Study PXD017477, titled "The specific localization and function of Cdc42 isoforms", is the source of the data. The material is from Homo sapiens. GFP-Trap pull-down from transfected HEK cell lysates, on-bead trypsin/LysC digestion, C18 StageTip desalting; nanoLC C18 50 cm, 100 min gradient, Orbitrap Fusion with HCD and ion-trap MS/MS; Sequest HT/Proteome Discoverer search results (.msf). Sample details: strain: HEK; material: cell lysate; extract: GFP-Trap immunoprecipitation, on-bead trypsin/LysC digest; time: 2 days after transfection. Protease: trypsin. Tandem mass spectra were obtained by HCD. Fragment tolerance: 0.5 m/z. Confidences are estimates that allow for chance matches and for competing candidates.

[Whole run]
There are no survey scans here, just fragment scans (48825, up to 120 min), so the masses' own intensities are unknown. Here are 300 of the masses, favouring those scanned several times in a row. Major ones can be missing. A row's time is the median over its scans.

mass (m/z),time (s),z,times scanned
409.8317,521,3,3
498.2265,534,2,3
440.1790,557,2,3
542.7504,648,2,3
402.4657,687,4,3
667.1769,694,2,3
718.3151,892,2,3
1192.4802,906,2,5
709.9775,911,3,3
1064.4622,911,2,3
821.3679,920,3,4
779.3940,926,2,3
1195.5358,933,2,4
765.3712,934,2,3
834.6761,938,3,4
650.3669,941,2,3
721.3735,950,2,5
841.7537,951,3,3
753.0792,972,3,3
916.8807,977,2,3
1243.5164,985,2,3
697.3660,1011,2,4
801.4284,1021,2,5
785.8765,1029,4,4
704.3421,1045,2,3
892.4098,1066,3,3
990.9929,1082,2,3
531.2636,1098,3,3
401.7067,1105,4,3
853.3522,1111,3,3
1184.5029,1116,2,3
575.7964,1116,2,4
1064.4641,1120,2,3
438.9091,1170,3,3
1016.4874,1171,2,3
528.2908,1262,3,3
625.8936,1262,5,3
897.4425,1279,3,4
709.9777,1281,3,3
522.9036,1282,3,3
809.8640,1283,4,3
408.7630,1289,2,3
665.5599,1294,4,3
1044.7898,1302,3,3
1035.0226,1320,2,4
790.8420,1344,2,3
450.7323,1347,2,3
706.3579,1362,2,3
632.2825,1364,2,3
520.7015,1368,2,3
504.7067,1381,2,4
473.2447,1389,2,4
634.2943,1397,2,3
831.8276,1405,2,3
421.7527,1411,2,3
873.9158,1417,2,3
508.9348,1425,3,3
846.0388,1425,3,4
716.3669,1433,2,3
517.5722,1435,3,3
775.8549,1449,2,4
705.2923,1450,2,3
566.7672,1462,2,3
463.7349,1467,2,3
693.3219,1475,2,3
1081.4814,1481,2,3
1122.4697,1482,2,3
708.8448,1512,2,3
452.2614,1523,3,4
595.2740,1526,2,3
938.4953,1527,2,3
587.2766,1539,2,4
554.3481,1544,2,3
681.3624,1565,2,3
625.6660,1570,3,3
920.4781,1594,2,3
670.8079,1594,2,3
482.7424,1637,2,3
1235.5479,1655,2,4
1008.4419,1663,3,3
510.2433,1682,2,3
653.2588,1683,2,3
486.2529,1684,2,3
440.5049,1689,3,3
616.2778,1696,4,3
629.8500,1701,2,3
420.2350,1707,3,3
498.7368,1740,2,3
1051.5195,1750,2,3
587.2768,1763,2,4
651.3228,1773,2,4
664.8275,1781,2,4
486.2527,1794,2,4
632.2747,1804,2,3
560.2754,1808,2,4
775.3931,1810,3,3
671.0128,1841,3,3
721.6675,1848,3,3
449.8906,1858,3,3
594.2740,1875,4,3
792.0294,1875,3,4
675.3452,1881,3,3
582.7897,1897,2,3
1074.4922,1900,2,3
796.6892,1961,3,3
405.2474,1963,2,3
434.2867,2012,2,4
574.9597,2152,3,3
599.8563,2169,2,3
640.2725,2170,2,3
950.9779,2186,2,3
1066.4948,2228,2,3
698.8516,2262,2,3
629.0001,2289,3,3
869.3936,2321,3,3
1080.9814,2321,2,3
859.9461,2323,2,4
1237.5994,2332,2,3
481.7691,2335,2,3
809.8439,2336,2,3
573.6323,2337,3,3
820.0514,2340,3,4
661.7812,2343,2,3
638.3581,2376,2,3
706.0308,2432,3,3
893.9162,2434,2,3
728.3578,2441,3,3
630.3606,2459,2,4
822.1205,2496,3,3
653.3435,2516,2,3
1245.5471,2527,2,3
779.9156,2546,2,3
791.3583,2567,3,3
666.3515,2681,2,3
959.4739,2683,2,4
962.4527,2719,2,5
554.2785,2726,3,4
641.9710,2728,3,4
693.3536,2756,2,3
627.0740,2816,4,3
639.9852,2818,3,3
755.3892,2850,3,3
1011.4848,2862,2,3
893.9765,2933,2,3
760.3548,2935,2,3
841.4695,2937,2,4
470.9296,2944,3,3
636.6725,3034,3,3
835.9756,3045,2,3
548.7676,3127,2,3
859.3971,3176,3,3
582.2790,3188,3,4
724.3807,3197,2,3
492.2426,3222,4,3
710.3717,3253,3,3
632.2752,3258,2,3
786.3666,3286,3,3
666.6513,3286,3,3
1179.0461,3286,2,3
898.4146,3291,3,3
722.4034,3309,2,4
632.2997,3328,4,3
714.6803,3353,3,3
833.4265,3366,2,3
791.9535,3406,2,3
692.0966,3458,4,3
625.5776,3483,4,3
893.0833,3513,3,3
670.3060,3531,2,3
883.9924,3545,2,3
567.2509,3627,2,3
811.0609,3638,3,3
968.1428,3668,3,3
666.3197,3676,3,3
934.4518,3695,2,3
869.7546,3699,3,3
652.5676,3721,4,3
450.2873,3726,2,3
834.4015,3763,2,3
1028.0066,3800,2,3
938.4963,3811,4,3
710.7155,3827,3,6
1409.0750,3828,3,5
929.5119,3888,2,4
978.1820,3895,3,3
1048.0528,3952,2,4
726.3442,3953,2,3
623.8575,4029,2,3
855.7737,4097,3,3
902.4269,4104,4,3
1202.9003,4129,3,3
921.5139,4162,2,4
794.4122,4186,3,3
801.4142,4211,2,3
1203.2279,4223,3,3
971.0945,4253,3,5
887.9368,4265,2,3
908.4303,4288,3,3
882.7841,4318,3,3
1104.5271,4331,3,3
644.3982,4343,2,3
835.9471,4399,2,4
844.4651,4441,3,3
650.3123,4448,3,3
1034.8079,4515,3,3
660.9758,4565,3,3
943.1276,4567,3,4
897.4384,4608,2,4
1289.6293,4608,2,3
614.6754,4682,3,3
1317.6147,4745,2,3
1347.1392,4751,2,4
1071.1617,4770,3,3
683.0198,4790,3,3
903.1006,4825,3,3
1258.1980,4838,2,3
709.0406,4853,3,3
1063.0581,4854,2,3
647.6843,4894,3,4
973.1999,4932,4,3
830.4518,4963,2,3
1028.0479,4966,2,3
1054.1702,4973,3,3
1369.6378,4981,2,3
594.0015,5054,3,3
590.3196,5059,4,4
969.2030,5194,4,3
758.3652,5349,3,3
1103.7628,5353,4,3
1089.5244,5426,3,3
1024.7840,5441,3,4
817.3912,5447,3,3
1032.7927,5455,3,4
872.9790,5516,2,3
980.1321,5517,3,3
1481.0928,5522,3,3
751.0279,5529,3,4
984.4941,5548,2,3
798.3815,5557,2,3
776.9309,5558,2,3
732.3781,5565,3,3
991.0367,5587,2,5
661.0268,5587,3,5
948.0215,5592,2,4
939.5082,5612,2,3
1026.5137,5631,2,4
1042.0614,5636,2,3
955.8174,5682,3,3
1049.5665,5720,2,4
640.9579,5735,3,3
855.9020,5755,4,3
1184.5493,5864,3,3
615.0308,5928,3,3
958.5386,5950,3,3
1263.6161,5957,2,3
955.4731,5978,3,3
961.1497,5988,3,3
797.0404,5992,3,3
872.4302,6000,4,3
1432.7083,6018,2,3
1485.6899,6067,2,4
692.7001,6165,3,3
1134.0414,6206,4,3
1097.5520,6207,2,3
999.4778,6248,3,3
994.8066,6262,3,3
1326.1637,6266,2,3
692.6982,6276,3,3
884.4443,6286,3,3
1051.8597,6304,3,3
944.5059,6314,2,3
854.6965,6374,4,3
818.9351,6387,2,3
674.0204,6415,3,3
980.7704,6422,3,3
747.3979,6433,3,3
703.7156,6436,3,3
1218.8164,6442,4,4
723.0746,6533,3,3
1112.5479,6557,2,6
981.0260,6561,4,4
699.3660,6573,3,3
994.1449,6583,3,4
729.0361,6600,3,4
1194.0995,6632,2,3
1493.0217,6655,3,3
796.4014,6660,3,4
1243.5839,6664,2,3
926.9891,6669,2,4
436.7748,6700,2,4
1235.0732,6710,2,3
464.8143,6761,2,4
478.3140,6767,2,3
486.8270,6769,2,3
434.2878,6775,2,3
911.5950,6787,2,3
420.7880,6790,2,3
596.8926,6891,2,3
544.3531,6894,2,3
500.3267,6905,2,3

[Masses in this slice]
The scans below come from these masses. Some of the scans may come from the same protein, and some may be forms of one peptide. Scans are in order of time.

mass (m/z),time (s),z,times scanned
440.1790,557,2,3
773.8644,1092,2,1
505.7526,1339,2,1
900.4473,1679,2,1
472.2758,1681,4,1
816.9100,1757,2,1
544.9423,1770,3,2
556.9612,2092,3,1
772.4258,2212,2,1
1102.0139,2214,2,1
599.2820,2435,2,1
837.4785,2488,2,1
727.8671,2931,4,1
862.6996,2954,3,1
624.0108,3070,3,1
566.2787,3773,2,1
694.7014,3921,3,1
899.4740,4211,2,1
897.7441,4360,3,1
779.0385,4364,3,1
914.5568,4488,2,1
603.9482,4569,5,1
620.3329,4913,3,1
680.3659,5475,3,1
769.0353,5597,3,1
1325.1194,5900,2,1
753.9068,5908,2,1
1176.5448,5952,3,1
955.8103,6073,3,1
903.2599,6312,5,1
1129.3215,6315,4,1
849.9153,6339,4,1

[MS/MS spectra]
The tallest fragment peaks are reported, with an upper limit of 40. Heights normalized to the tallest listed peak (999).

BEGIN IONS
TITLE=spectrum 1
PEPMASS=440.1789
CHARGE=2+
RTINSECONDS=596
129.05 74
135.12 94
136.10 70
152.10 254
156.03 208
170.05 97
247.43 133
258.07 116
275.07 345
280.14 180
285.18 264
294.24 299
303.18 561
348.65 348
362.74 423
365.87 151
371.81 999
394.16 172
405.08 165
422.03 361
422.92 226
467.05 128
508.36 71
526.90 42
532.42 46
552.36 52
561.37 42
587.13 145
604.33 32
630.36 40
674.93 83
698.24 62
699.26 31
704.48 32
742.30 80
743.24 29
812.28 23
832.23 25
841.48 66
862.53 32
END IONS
Peptide call: EQNCEEK (confidence 90%)
Protein: RNA-binding region-containing protein 3 (RNPC3, Q96LT9)
Fragment ions:
y1-H2O+	129.05
b2+	258.07
b3+	371.81
y3+	405.08
b5-NH3+	587.13

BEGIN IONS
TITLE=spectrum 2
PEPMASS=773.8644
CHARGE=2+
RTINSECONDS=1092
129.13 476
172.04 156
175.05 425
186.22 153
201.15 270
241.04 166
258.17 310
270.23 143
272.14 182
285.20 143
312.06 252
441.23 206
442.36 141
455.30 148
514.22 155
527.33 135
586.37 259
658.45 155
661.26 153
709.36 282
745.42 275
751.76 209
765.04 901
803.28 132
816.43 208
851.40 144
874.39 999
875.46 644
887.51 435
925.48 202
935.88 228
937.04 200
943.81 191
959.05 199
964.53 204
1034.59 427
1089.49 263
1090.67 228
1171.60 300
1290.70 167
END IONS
Peptide call: QEAESQPCTSTLPR (confidence 90%)
Protein: Protein lin-28 homolog B (LIN28B, Q6ZN17)
Fragment ions:
y1+	175.05
b2-NH3+	241.04
b2+	258.17
y2+	272.14
b3-NH3+	312.06
b4-NH3+	441.23
b5-H2O+	527.33
prec-H2O++	765.04
y8+	874.39
y8+ 13C	875.46
y10+	1089.49
y10+ 13C	1090.67

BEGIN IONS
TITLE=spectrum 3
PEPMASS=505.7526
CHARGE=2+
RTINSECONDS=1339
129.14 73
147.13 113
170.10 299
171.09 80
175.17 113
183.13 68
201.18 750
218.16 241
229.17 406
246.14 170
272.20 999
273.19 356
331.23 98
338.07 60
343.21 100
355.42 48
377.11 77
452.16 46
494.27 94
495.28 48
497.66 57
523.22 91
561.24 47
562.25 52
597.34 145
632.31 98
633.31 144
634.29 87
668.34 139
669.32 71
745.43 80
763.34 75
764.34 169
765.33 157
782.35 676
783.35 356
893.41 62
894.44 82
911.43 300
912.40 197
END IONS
Peptide call: VENACYALK (confidence 90%)
Protein: Translin-associated protein X (TSNAX, Q99598)
Fragment ions:
y1-H2O+	129.14
y1+	147.13
a2+	201.18
b2+	229.17
y3+	331.23
b3+	343.21
y4+	494.27
y5+	597.34
y6+	668.34
y6+ 13C	669.32
y7-H2O+	764.34
y7+	782.35
y7+ 13C	783.35
y8-H2O+	893.41
y8-NH3+	894.44
y8+	911.43
y8+ 13C	912.40

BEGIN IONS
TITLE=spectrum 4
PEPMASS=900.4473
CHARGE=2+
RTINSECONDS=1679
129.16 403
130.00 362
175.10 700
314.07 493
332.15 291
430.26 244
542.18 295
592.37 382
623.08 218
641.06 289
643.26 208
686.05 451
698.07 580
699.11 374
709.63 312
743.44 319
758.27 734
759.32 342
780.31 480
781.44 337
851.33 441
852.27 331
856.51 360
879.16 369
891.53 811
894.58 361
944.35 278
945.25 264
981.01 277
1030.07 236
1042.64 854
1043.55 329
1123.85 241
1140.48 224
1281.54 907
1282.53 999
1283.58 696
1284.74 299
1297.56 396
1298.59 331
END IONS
Peptide call: AGGEDRGDGEPVSVVTVR (confidence 99%)
Protein: FH1/FH2 domain-containing protein 1 (FHOD1, Q9Y613)
Fragment ions:
b2+	129.16
y1+	175.10
b5+	430.26
b7+	643.26
y13++	686.05
y14++	743.44
b8+	758.27
b8+ 13C	759.32
y8+	856.51
prec-H2O++	891.53
b10+	944.35
y10+	1042.64
y10+ 13C	1043.55
b12+	1140.48

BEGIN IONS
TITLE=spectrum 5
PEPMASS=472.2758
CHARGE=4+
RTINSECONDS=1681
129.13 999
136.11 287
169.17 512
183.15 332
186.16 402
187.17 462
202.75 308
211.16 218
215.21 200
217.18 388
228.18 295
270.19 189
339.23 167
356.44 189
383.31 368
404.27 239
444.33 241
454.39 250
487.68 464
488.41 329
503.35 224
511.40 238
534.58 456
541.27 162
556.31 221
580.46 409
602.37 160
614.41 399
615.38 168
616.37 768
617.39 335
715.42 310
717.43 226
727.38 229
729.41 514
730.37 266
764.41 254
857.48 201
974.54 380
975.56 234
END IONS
Peptide call: RLIAGCIGKPLGEQFRK (confidence 90%)
Protein: Exportin-5 (XPO5, Q9HAV4)
Fragment ions:
a1+ or y1-H2O+	129.13
b2+	270.19
b3+	383.31
b4+	454.39
y8++	487.68
b5+	511.40
y10++	580.46
b6+	614.41
b6+ 13C	615.38
b7+	727.38
y6+	764.41
y8+	974.54
y8+ 13C	975.56

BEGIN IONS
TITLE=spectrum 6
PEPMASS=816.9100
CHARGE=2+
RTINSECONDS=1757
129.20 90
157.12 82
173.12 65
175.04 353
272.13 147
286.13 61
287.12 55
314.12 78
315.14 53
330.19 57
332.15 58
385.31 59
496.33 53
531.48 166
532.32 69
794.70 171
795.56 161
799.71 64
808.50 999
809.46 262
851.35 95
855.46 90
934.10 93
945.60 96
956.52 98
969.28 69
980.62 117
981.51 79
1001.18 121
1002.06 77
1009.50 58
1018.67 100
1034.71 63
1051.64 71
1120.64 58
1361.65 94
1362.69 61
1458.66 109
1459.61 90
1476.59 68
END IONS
Peptide call: RDIQQTLTQNMER (confidence 99%)
Protein: Exportin-5 (XPO5, Q9HAV4)
Fragment ions:
a1+	129.20
y1-H2O+	157.12
y1+	175.04
b2+	272.13
y2-H2O+	286.13
b3+	385.31
b4-NH3+	496.33
b7+	855.46
b8+	956.52
y9+	1120.64
y11+	1361.65
y11+ 13C	1362.69
b12+	1458.66
b12+ 13C	1459.61
y12+	1476.59

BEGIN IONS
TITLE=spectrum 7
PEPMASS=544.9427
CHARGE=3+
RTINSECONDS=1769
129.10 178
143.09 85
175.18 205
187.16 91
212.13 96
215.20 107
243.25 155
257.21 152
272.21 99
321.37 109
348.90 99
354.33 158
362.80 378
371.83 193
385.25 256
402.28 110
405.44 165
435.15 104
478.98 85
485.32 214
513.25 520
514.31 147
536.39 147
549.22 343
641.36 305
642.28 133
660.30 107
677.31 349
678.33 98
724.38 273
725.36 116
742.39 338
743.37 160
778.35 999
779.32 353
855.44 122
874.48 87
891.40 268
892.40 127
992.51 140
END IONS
The same neutral mass as scan 6, in a different charge state and at about the same time. Recurring here: that scan's b2+, b3+, b7+ and y1+.
Peptide call: RDIQQTLTQNMER (confidence 99%)
Protein: Exportin-5 (XPO5, Q9HAV4)
Fragment ions:
a1+	129.10
y1+	175.18
b4++	257.21
b2+	272.21
b5++	321.37
b6-H2O++	362.80
b6++	371.83
b3+	385.25
y3+	435.15
b8++	478.98
a4+	485.32
b4+	513.25
b4+ 13C	514.31
y4+	549.22
b5+	641.36
b5+ 13C	642.28
y5-NH3+	660.30
y5+	677.31
y5+ 13C	678.33
b6-H2O+	724.38
b6-H2O+ 13C	725.36
b6+	742.39
b6+ 13C	743.37
y6+	778.35
y6+ 13C	779.32
b7+	855.44
y7+	891.40
y7+ 13C	892.40
y8+	992.51

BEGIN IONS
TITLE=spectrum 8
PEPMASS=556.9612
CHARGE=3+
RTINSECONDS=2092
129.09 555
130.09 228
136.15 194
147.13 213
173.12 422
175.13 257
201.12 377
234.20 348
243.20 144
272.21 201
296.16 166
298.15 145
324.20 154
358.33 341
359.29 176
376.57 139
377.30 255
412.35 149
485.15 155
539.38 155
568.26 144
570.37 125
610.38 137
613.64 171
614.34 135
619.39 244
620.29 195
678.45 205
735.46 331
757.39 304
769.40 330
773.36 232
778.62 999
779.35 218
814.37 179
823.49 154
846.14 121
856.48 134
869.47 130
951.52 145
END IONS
Peptide call: ISLESEYEKIKDSK (confidence 99%)
Protein: Cytochrome c oxidase assembly protein COX16 homolog, mitochondrial (COX16, Q9P0S2)
Fragment ions:
y1-H2O+	129.09
imm(Y)	136.15
y1+	147.13
a2+	173.12
y3++	175.13
b2+	201.12
y2+	234.20
b3-H2O+ or y5++	296.16
y9++	570.37
y10++	613.64
y11++	678.45
y13-H2O++	769.40
y13++	778.62
b8+	951.52

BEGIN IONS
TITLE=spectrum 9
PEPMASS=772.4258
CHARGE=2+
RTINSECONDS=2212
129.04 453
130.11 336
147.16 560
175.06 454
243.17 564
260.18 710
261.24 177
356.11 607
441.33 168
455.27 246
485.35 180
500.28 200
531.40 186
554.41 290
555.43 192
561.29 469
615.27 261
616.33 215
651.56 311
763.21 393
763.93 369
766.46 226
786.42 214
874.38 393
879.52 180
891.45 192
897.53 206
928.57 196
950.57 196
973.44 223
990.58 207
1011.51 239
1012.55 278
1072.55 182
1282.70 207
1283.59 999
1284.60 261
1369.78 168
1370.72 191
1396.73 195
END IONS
Peptide call: no peptide assigned

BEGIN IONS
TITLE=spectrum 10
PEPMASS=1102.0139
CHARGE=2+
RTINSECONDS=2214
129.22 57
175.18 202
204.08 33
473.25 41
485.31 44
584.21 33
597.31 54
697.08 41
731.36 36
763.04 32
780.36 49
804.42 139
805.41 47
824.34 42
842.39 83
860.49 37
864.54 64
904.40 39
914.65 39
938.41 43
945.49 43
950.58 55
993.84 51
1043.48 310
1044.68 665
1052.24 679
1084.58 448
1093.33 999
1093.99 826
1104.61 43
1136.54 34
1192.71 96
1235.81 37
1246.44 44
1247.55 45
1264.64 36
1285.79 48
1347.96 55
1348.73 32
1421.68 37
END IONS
Peptide call: none found

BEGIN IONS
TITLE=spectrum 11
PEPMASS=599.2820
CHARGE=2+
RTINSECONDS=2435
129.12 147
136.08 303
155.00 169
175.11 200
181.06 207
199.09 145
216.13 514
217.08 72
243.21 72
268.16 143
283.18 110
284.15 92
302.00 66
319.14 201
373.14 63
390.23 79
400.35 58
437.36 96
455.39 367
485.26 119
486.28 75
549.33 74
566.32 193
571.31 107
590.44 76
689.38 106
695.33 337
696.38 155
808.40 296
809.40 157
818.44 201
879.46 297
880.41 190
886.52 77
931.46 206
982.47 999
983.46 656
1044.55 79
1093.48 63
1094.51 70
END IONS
Peptide call: SQCALEEYVR (confidence 90%)
Protein: COUP transcription factor 2 (NR2F2, P24468) (or a close relative)
Fragment ions:
imm(Y)	136.08
y1+	175.11
b2-NH3+	199.09
b2+	216.13
b3-NH3+	302.00
b3+	319.14
b4-NH3+	373.14
b4+	390.23
y3+	437.36
b5-H2O+	485.26
y4-NH3+	549.33
y4+	566.32
prec-H2O++	590.44
y5+	695.33
y5+ 13C	696.38
y6+	808.40
y6+ 13C	809.40
y7+	879.46
y7+ 13C	880.41
y8+	982.47
y8+ 13C	983.46
y9-NH3+	1093.48

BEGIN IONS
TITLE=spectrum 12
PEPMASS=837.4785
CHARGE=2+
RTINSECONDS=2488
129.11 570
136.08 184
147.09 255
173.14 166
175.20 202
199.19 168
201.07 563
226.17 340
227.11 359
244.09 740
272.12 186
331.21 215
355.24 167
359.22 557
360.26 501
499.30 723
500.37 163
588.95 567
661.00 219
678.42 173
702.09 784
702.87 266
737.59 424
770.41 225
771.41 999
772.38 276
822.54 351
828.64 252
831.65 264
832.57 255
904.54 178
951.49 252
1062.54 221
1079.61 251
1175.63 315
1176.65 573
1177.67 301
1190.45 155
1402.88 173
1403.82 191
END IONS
Peptide call: SLAPEPKEPLIPASPK (confidence 99%)
Protein: FH1/FH2 domain-containing protein 1 (FHOD1, Q9Y613)
Fragment ions:
y1-H2O+	129.11
y1+	147.09
a2+	173.14
b2+	201.07
y2-H2O+	226.17
y2-NH3+	227.11
y2+ or a3+	244.09
b3+	272.12
y3+	331.21
y5+	499.30
y5+ 13C	500.37
y11++	588.95
y13++	702.09
y14++	737.59
y8+	822.54
prec-H2O++	828.64
y9+	951.49
b10+	1062.54
y10+	1079.61
b11+	1175.63
y11+	1176.65
y11+ 13C	1177.67
y13+	1402.88

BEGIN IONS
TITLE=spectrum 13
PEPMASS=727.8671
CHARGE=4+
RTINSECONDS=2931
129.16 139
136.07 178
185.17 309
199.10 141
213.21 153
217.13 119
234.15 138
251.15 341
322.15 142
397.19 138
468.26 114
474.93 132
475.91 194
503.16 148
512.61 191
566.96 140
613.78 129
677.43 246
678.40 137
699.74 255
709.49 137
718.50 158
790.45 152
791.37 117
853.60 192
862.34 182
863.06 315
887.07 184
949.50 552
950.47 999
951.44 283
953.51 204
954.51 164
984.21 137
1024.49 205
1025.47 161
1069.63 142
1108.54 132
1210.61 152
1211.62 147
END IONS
Peptide call: LHAVLVHEGQANAGHYWAYIYNQPR as its M+1 isotope (confidence 90%)
Protein: Ubiquitin carboxyl-terminal hydrolase 28 (USP28, Q96RU2)
Fragment ions:
imm(Y)	136.07
b2+	251.15
b3+	322.15
b15+++ or y8++	512.61
b16+++	566.96
y5+	677.43
y5+ 13C	678.40
b14++	699.74
y6+	790.45
y22+++	863.06
y7+	953.51
y8+	1024.49
y8+ 13C	1025.47
y18++	1069.63
y9+	1210.61

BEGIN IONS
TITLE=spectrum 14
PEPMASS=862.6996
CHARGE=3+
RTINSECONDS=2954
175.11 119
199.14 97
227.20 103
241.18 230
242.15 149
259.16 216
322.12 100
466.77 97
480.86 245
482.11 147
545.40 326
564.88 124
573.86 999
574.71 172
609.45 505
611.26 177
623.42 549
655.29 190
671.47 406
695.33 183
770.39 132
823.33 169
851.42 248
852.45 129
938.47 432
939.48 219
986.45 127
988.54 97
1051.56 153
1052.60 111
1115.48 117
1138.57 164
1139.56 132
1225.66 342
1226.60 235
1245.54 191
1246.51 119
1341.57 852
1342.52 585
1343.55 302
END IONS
Peptide call: HCQLEPDHEGVPEETDDFGEFR (confidence 90%)
Protein: Transportin-3 (TNPO3, Q9Y5L0)
Fragment ions:
y1+	175.11
b2+	241.18
y2+	322.12
b8++	480.86
b4+	482.11
b9++	545.40
b10++	573.86
b5+	611.26
b11++	623.42
y5+	655.29
y11++	671.47
y6+	770.39
b7+	823.33
b15++	851.42
y8+	986.45
y17++	988.54
y9+	1115.48
b11+	1245.54
b11+ 13C	1246.51
y11+	1341.57
y11+ 13C	1342.52

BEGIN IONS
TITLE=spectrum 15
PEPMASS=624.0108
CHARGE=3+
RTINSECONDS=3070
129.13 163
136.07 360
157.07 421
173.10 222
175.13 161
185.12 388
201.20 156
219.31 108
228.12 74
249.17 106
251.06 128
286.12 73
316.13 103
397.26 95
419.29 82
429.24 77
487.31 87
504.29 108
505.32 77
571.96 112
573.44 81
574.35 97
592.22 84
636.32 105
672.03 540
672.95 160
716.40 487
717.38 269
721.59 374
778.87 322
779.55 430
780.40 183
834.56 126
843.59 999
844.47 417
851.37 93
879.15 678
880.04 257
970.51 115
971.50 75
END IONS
Peptide call: LAEDVVTFQTLPPQRR (confidence 90%)
Protein: Exportin-5 (XPO5, Q9HAV4)
Fragment ions:
a2+ or y1-H2O+	157.07
y1+	175.13
b2+	185.12
a3+	286.12
b4+	429.24
y9++	571.96
y5-NH3+	636.32
y11++	672.03
y12++	721.59
y13++	778.87
y14-H2O++	834.56
y14++	843.59
y15++	879.15

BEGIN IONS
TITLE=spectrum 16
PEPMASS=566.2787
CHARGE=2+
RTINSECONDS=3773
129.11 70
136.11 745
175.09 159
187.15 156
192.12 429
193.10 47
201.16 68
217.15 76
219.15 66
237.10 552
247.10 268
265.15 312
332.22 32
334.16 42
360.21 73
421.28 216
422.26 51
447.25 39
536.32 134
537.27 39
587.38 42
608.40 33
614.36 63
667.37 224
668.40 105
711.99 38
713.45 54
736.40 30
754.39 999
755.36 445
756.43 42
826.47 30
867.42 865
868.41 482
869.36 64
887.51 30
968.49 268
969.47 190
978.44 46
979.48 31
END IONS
Peptide call: YTISMDFVR (confidence 99%)
Protein: Conserved oligomeric Golgi complex subunit 2 (COG2, Q14746)
Fragment ions:
y1+	175.09
a2+	237.10
b2-H2O+	247.10
b2+	265.15
y5++	334.16
b3-H2O+	360.21
y3+	421.28
y3+ 13C	422.26
b4-H2O+	447.25
y4+	536.32
y4+ 13C	537.27
y5+	667.37
y5+ 13C	668.40
y6-H2O+	736.40
y6+	754.39
y6+ 13C	755.36
y7+	867.42
y7+ 13C	868.41
y8+	968.49
y8+ 13C	969.47

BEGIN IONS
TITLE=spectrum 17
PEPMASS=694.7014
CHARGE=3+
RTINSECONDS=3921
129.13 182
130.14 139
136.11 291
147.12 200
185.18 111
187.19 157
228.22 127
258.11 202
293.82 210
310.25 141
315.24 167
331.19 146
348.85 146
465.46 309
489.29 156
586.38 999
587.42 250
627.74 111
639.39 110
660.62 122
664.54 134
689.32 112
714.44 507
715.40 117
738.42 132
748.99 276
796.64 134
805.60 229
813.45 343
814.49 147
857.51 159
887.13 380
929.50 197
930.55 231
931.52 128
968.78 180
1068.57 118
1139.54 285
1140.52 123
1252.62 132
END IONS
Peptide call: RVQLEELRDDLELYYK (confidence 99%)
Protein: Conserved oligomeric Golgi complex subunit 2 (COG2, Q14746)
Fragment ions:
imm(Y)	136.11
y1+	147.12
a2+	228.22
y4++	293.82
y2+	310.25
y4+	586.38
y4+ 13C	587.42
b10++	627.74
y10++	664.54
b6-NH3+	738.42
b12++	748.99
b13-H2O++	796.64
b13++	805.60
b14++	887.13
b15++	968.78
b9+	1139.54
b9+ 13C	1140.52

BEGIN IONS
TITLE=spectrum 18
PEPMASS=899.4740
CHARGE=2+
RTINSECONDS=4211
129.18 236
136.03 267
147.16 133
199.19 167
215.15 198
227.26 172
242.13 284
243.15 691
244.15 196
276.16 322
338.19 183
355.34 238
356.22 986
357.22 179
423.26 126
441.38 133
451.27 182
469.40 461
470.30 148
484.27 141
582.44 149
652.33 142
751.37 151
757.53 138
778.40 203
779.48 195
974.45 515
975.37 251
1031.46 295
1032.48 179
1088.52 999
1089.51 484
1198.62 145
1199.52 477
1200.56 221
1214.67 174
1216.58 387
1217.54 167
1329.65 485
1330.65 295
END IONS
Peptide call: ELLILQGGPPQSCTDVK (confidence 90%)
Protein: Transport and Golgi organization protein 6 homolog (TANGO6, Q9C0B7)
Fragment ions:
y1-H2O+	129.18
y1+	147.16
a2+	215.15
b2+	243.15
b3-H2O+	338.19
b3+	356.22
b3+ 13C	357.22
a4+	441.38
b4-H2O+	451.27
b4+	469.40
b4+ 13C	470.30
b5+	582.44
y6+	652.33
y15++	778.40
y9+	974.45
y9+ 13C	975.37
y10+	1031.46
y10+ 13C	1032.48
y11+	1088.52
y11+ 13C	1089.51
y12-H2O+	1198.62
y12-NH3+	1199.52
y12-NH3+ 13C	1200.56
y12+	1216.58
y12+ 13C	1217.54
y13+	1329.65
y13+ 13C	1330.65

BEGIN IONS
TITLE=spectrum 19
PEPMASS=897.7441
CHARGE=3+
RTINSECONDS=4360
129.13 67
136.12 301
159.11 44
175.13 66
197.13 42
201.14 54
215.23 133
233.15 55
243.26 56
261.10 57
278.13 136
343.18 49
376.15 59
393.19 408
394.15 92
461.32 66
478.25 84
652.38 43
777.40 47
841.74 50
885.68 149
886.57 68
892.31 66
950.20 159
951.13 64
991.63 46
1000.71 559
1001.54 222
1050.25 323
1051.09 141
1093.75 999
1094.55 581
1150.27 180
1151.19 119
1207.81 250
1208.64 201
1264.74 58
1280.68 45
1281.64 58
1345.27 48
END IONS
Peptide call: YNDISVTESSWEEVERDSYGGLR (confidence 99%)
Protein: Ubiquitin carboxyl-terminal hydrolase 28 (USP28, Q96RU2)
Fragment ions:
imm(Y)	136.12
imm(W)	159.11
y1+	175.13
b3++	197.13
b2-NH3+	261.10
b2+	278.13
b3-NH3+	376.15
b3+	393.19
b3+ 13C	394.15
a4+	478.25
y6+	652.38
y14++	841.74
y15++	885.68
y16++	950.20
y17++	1000.71
y18++	1050.25
y19++	1093.75
y20++	1150.27
y21++	1207.81
y22++	1264.74
y11+	1280.68

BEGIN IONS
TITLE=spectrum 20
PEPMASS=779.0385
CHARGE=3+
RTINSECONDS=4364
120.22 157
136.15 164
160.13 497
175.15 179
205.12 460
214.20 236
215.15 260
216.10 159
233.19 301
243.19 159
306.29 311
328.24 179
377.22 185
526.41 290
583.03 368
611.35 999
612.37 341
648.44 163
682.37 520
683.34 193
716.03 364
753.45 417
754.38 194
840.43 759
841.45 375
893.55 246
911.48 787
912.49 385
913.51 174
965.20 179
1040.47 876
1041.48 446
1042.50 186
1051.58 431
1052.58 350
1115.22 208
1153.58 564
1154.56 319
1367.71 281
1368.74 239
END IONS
Peptide call: MTGGGFGGCTVTLLEASAAPHAMR (confidence 90%)
Protein: Galactokinase (GALK1, P51570)
Fragment ions:
imm(F)	120.22
y1+	175.15
a2+	205.12
b2-H2O+	215.15
b2+	233.19
y2+ or y5++	306.29
y3+	377.22
b12-H2O++	526.41
b13-H2O++	583.03
y5+	611.35
y5+ 13C	612.37
b14++	648.44
y6+	682.37
y6+ 13C	683.34
y7+	753.45
y7+ 13C	754.38
y8+	840.43
y8+ 13C	841.45
y9+	911.48
y9+ 13C	912.49
y10+	1040.47
y10+ 13C	1041.48
y11+	1153.58
y11+ 13C	1154.56
y13+	1367.71
y13+ 13C	1368.74

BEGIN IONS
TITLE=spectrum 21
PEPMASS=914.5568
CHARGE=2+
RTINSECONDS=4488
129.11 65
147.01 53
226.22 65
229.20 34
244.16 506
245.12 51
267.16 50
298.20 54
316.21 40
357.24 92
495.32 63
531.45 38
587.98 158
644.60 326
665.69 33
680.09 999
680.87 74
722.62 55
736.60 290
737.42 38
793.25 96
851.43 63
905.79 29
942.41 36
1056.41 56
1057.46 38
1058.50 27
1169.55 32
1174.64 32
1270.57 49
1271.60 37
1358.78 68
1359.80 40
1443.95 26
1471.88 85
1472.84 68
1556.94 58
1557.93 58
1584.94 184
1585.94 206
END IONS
Peptide call: HEILSRDPLLLAIIPK (confidence 99%)
Protein: Exportin-5 (XPO5, Q9HAV4)
Fragment ions:
y1-H2O+	129.11
y1+	147.01
y2-H2O+	226.22
y2+	244.16
b2+	267.16
y3+	357.24
b9++	531.45
b10++	587.98
b11++	644.60
b12++	680.09
b13++ or b6+	736.60
b14++	793.25
b7+	851.43
prec-H2O++	905.79
b10+	1174.64
b11-NH3+	1270.57
b11-NH3+ 13C	1271.60
b12+	1358.78
b12+ 13C	1359.80
a13+	1443.95
b13+	1471.88
b13+ 13C	1472.84
a14+	1556.94
b14+	1584.94
b14+ 13C	1585.94

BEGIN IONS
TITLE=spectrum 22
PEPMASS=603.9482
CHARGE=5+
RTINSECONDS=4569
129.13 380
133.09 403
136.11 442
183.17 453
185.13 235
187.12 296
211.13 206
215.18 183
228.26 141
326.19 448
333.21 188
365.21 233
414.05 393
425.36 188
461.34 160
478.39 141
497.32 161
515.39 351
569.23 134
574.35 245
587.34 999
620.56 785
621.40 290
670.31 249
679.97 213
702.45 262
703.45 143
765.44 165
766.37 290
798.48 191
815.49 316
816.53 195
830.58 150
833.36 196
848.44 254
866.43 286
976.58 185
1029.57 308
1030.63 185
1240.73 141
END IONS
Peptide call: VQHITDATLAIVKGETVPLDVLQIKGEK (confidence 99%)
Protein: Acylglycerol kinase, mitochondrial (AGK, Q53H12)
Fragment ions:
y1-H2O+	129.13
b3++	183.17
b2-NH3+	211.13
b2+	228.26
y3+	333.21
b3+	365.21
y4+	461.34
b4+	478.39
y9++	515.39
y5+	574.35
y11++	620.56
y19+++	679.97
y6+	702.45
y6+ 13C	703.45
b7+	765.44
y7-NH3+	798.48
y7+	815.49
y7+ 13C	816.53
b16-H2O++	830.58
b8-H2O+	848.44
b8+	866.43
y9+	1029.57
y9+ 13C	1030.63

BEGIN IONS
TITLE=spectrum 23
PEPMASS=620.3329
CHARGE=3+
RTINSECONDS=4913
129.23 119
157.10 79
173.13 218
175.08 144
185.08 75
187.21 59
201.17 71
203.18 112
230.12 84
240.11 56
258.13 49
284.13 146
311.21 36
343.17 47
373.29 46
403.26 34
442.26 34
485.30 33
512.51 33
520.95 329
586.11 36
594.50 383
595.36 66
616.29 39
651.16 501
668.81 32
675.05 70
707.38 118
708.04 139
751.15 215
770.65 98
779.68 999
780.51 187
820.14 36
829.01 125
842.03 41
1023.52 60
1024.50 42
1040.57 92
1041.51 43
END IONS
Peptide call: DSVGSLLFPVVEGRPMR (confidence 99%)
Protein: GPI ethanolamine phosphate transferase 2, catalytic subunit (PIGG, Q5H8A4)
Fragment ions:
y1-H2O+	157.10
y1+	175.08
b2-H2O+	185.08
b2+	203.18
b3-H2O+	284.13
y6++	373.29
y3+	403.26
y9++	520.95
y10++	594.50
y5+	616.29
y11++ or b13++	651.16
y12++	707.38
y13++	751.15
y14-H2O++	770.65
y14++	779.68
y15-H2O++	820.14
y15++	829.01
y9-NH3+	1023.52
y9-NH3+ 13C	1024.50
y9+	1040.57
y9+ 13C	1041.51

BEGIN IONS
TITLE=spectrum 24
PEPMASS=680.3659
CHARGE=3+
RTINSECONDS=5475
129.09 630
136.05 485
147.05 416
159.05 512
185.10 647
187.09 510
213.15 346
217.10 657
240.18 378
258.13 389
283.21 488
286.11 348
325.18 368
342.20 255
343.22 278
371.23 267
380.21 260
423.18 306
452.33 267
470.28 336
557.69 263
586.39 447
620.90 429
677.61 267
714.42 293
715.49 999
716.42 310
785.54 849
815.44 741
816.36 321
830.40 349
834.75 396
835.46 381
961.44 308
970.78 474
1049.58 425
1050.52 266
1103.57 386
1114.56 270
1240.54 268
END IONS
Peptide call: VGTLVLCLHDSADALLEAAK (confidence 90%)
Protein: Ceramide synthase 6 (CERS6, Q6ZMG9)
Fragment ions:
a2+ or y1-H2O+	129.09
y1+	147.05
b3+	258.13
a4+	343.22
b4+	371.23
b5-H2O+ or y13+++	452.33
b5+	470.28
y12++	620.90
y13++	677.61
y7+	715.49
y7+ 13C	716.42
y15++	785.54
y8+	830.40
y16++	834.75
y19++	970.78
y11+	1103.57
y12+	1240.54

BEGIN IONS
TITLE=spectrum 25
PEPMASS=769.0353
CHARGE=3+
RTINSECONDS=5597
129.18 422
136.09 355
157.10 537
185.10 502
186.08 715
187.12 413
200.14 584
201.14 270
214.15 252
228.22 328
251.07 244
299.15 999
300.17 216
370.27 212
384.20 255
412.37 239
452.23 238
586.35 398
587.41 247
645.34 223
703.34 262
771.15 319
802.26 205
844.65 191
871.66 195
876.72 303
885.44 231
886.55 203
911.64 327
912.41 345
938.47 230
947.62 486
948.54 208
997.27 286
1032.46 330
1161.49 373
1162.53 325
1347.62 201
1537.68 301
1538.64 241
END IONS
Peptide call: LANLAATICSWEDDVNHSFAK (confidence 90%)
Protein: Anillin (ANLN, Q9NQW6)
Fragment ions:
y1-H2O+	129.18
a2+	157.10
b2+	185.10
y2-H2O+	200.14
b3+	299.15
a4+	384.20
b4+	412.37
y4+	452.23
y6+	703.34
y7+ or b15++	802.26
y15++	876.72
y16++	912.41
y17-H2O++	938.47
y17++	947.62
y9+	1032.46
y10+	1161.49
y10+ 13C	1162.53
y11+	1347.62
y13+	1537.68
y13+ 13C	1538.64

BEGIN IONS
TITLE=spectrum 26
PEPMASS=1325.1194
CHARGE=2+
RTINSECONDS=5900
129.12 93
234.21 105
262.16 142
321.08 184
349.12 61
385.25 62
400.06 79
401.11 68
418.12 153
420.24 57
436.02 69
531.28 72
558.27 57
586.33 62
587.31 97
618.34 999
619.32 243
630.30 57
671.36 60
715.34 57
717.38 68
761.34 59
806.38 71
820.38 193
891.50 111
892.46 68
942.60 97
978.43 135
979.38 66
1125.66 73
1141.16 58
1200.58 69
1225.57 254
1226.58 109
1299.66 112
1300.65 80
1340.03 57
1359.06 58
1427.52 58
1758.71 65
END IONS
Peptide call: NFSSISAALEDSQSSFSACVPSLSSK (confidence 90%)
Protein: Conserved oligomeric Golgi complex subunit 2 (COG2, Q14746)
Fragment ions:
y1-H2O+	129.12
y2+	234.21
b2+	262.16
a3+ or y3+	321.08
b3+	349.12
b4-H2O+	418.12
b5-H2O+	531.28
y6+	618.34
y7+	717.38
b8-NH3+	761.34
y16-H2O++	806.38
y8+	820.38
y9+ or b9+	891.50
y10+	978.43
y10+ 13C	979.38
y11+	1125.66
y13+	1299.66
y13+ 13C	1300.65

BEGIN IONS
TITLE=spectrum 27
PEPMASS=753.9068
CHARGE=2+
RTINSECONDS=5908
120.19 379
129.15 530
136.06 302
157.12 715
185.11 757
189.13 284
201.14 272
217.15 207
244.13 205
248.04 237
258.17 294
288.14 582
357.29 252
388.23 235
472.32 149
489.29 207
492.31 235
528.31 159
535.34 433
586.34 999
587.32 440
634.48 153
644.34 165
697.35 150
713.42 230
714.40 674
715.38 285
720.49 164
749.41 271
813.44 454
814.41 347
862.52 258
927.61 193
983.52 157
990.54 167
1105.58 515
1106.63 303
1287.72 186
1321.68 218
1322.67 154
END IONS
Peptide call: ALCIDQLDVFLQK as its M+1 isotope (confidence 90%)
Protein: RNA-binding protein 26 (RBM26, Q5T8P6)
Fragment ions:
imm(F)	120.19
y1-H2O+	129.15
a2+	157.12
b2+	185.11
y2-NH3+	258.17
b3+	288.14
y3+	388.23
y4+	535.34
y5+	634.48
b6+	644.34
y6+	749.41
y7+	862.52
y8+	990.54
y9+	1105.58
y9+ 13C	1106.63
y11+	1321.68
y11+ 13C	1322.67

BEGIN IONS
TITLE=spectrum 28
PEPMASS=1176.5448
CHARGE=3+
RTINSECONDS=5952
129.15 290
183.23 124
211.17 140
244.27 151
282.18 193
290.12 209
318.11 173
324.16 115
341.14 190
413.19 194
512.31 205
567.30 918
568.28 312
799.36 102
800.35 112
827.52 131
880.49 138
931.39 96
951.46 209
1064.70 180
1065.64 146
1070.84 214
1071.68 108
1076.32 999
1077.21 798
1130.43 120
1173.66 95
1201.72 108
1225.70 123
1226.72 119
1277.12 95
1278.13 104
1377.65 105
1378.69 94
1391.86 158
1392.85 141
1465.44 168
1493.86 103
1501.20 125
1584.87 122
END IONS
Peptide call: MWPLAFGSGMGLGMAYSNCQHDFQAPYLLHGK (confidence 90%)
Protein: MICOS complex subunit MIC10 (MICOS10, Q5TGZ0)
Fragment ions:
y1-H2O+	129.15
a2+	290.12
b2+	318.11
y3-NH3+	324.16
y3+	341.14
y5+	567.30
y5+ 13C	568.28
y7+	827.52
y8-H2O+ or y24+++	880.49
y30+++	1070.84
y10+	1173.66
y22++	1225.70
y26++	1391.86
y27++	1465.44

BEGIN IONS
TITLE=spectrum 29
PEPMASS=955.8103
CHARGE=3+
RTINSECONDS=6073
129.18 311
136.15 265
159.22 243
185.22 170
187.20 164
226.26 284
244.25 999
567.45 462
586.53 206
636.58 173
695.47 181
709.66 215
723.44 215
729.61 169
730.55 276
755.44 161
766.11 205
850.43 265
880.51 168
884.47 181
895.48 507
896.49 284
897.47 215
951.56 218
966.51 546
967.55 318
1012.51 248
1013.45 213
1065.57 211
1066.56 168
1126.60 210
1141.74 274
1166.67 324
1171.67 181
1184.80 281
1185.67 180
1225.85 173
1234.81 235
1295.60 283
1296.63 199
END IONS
Peptide call: ALESAVQHETLNYIGLLDCVAEYQGK as its M+1 isotope (confidence 90%)
Protein: Mitochondrial genome maintenance exonuclease 1 (MGME1, Q9BQP7)
Fragment ions:
y1-H2O+	129.18
imm(Y)	136.15
b2+	185.22
y2-NH3+	187.20
y6+	695.47
y8-NH3+	880.51
y9+	1012.51
y12+	1295.60
y12+ 13C	1296.63

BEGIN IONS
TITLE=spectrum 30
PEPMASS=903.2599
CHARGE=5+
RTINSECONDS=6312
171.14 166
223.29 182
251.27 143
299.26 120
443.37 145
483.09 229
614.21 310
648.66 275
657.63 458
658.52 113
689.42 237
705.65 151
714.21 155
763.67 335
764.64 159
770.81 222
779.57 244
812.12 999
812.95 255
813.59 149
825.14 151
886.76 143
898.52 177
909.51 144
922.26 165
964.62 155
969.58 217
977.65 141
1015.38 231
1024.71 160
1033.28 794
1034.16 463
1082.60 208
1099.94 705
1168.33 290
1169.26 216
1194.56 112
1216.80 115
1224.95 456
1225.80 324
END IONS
Peptide call: HILRPYLAFDSILCEALQHNLPPFTPPPHTEDSVYPMPR (confidence 90%)
Protein: Nuclear cap-binding protein subunit 1 (NCBP1, Q09161)
Fragment ions:
a2+	223.29
b2+	251.27
b10++	614.21
b11++	657.63
b12++	714.21
y13++	763.67
b13++	770.81
y14++	812.12
b15++	886.76
b16++	922.26
b8+ or y8+	964.62
y18++	1033.28
b20++	1168.33
y10+	1194.56
b21++	1224.95

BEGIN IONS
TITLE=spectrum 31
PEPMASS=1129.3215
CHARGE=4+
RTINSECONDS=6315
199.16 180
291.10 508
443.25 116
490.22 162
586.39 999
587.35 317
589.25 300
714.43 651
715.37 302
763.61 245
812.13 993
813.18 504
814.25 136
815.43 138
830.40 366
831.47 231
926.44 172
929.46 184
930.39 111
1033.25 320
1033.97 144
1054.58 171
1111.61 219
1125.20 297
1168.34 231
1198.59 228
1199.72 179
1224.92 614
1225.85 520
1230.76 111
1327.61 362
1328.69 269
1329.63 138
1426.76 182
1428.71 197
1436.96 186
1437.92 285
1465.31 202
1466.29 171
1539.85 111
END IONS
Peptide call: HILRPYLAFDSILCEALQHNLPPFTPPPHTEDSVYPMPR as its M+2 isotope (confidence 45%) or HILRPYLAFDSILCEALQHN[+0.9840]LPPFTPPPHTEDSVYPMPR as its M+1 isotope (confidence 10%)
Protein: Nuclear cap-binding protein subunit 1 (NCBP1, Q09161), if the peptide is right
Fragment ions (top candidate):
y13++ or b6-NH3+	763.61
y14++	812.13
y18++	1033.25
b9+	1111.61
b20++	1168.34
a10+	1198.59
b21++	1224.92
b12+	1426.76
y12+	1428.71
b25-H2O++	1436.96
b13+	1539.85

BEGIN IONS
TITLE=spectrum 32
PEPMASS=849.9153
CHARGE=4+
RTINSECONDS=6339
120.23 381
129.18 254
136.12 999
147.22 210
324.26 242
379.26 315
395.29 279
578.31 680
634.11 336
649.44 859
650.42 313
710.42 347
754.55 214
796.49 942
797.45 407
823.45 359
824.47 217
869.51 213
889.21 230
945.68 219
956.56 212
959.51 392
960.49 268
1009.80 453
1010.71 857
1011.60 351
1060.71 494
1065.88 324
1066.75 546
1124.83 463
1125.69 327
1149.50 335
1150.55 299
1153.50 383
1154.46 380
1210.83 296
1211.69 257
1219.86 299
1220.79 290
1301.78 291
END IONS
Peptide call: SVHAWEISDQLLQIRQDVESCYFAAQTMK (confidence 90%)
Protein: Transportin-3 (TNPO3, Q9Y5L0)
Fragment ions:
imm(F)	120.23
y1-H2O+	129.18
imm(Y)	136.12
y1+	147.22
b3+	324.26
y3+	379.26
b4+	395.29
y5+	578.31
b11++	634.11
y6+	649.44
y6+ 13C	650.42
b6+	710.42
b13++	754.55
y7+	796.49
y7+ 13C	797.45
b7+	823.45
b7+ 13C	824.47
b15++ or y15++	889.21
y16++	945.68
y8+	959.51
y8+ 13C	960.49
y17++	1009.80
b17++	1010.71
y18++	1065.88
b19++	1124.83
y10+	1149.50
y10+ 13C	1150.55
b10+	1153.50
b21-H2O++	1210.83
b21++	1219.86

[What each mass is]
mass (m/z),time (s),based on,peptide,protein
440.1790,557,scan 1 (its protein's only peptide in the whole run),EQNCEEK,RNPC3 (rests on one peptide)
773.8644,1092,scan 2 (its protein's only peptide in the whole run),QEAESQPCTSTLPR,LIN28B (rests on one peptide)
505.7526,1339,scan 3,VENACYALK,TSNAX
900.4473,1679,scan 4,AGGEDRGDGEPVSVVTVR,FHOD1
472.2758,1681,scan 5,RLIAGCIGKPLGEQFRK,XPO5
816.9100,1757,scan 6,RDIQQTLTQNMER,XPO5
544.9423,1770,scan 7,RDIQQTLTQNMER,XPO5
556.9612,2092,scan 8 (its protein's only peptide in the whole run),ISLESEYEKIKDSK,COX16 (rests on one peptide)
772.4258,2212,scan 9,unknown,-
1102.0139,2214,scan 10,unknown,-
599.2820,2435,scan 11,SQCALEEYVR,NR2F2 (or a close relative)
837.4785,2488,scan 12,SLAPEPKEPLIPASPK,FHOD1
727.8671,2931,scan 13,LHAVLVHEGQANAGHYWAYIYNQPR as its M+1 isotope,USP28
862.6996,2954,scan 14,HCQLEPDHEGVPEETDDFGEFR,TNPO3
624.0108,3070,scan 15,LAEDVVTFQTLPPQRR,XPO5
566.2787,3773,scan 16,YTISMDFVR,COG2
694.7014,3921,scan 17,RVQLEELRDDLELYYK,COG2
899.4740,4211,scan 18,ELLILQGGPPQSCTDVK,TANGO6
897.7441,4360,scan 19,YNDISVTESSWEEVERDSYGGLR,USP28
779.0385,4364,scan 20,MTGGGFGGCTVTLLEASAAPHAMR,GALK1
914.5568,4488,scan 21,HEILSRDPLLLAIIPK,XPO5
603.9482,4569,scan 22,VQHITDATLAIVKGETVPLDVLQIKGEK,AGK
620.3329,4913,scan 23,DSVGSLLFPVVEGRPMR,PIGG
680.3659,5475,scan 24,VGTLVLCLHDSADALLEAAK,CERS6
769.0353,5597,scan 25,LANLAATICSWEDDVNHSFAK,ANLN
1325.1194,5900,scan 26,NFSSISAALEDSQSSFSACVPSLSSK,COG2
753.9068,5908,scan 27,ALCIDQLDVFLQK as its M+1 isotope,RBM26
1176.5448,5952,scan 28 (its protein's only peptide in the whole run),MWPLAFGSGMGLGMAYSNCQHDFQAPYLLHGK,MICOS10 (rests on one peptide)
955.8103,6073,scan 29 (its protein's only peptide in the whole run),ALESAVQHETLNYIGLLDCVAEYQGK as its M+1 isotope,MGME1 (rests on one peptide)
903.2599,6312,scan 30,HILRPYLAFDSILCEALQHNLPPFTPPPHTEDSVYPMPR,NCBP1
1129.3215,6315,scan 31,HILRPYLAFDSILCEALQHNLPPFTPPPHTEDSVYPMPR as its M+2 isotope (only a guess),"NCBP1, if the peptide is right"
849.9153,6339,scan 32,SVHAWEISDQLLQIRQDVESCYFAAQTMK,TNPO3

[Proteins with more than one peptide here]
- Scans 4 and 12: 2 peptides of FH1/FH2 domain-containing protein 1 (FHOD1, Q9Y613). These scans cover residues 2-19 and 510-525 of its 1164 residues.
- Scans 5, 6, 7, 15 and 21: 4 peptides of Exportin-5 (XPO5, Q9HAV4). These scans cover residues 160-188, 381-396 and 1152-1168 of its 1204 residues.
- Scans 13 and 19: 2 peptides of Ubiquitin carboxyl-terminal hydrolase 28 (USP28, Q96RU2). These scans cover residues 586-610 and 616-638 of its 1077 residues.
- Scans 14 and 32: 2 peptides of Transportin-3 (TNPO3, Q9Y5L0). These scans cover residues 40-68 and 379-400 of its 923 residues.
- Scans 16, 17 and 26: 3 peptides of Conserved oligomeric Golgi complex subunit 2 (COG2, Q14746). These scans cover residues 39-54, 344-352 and 545-570 of its 738 residues.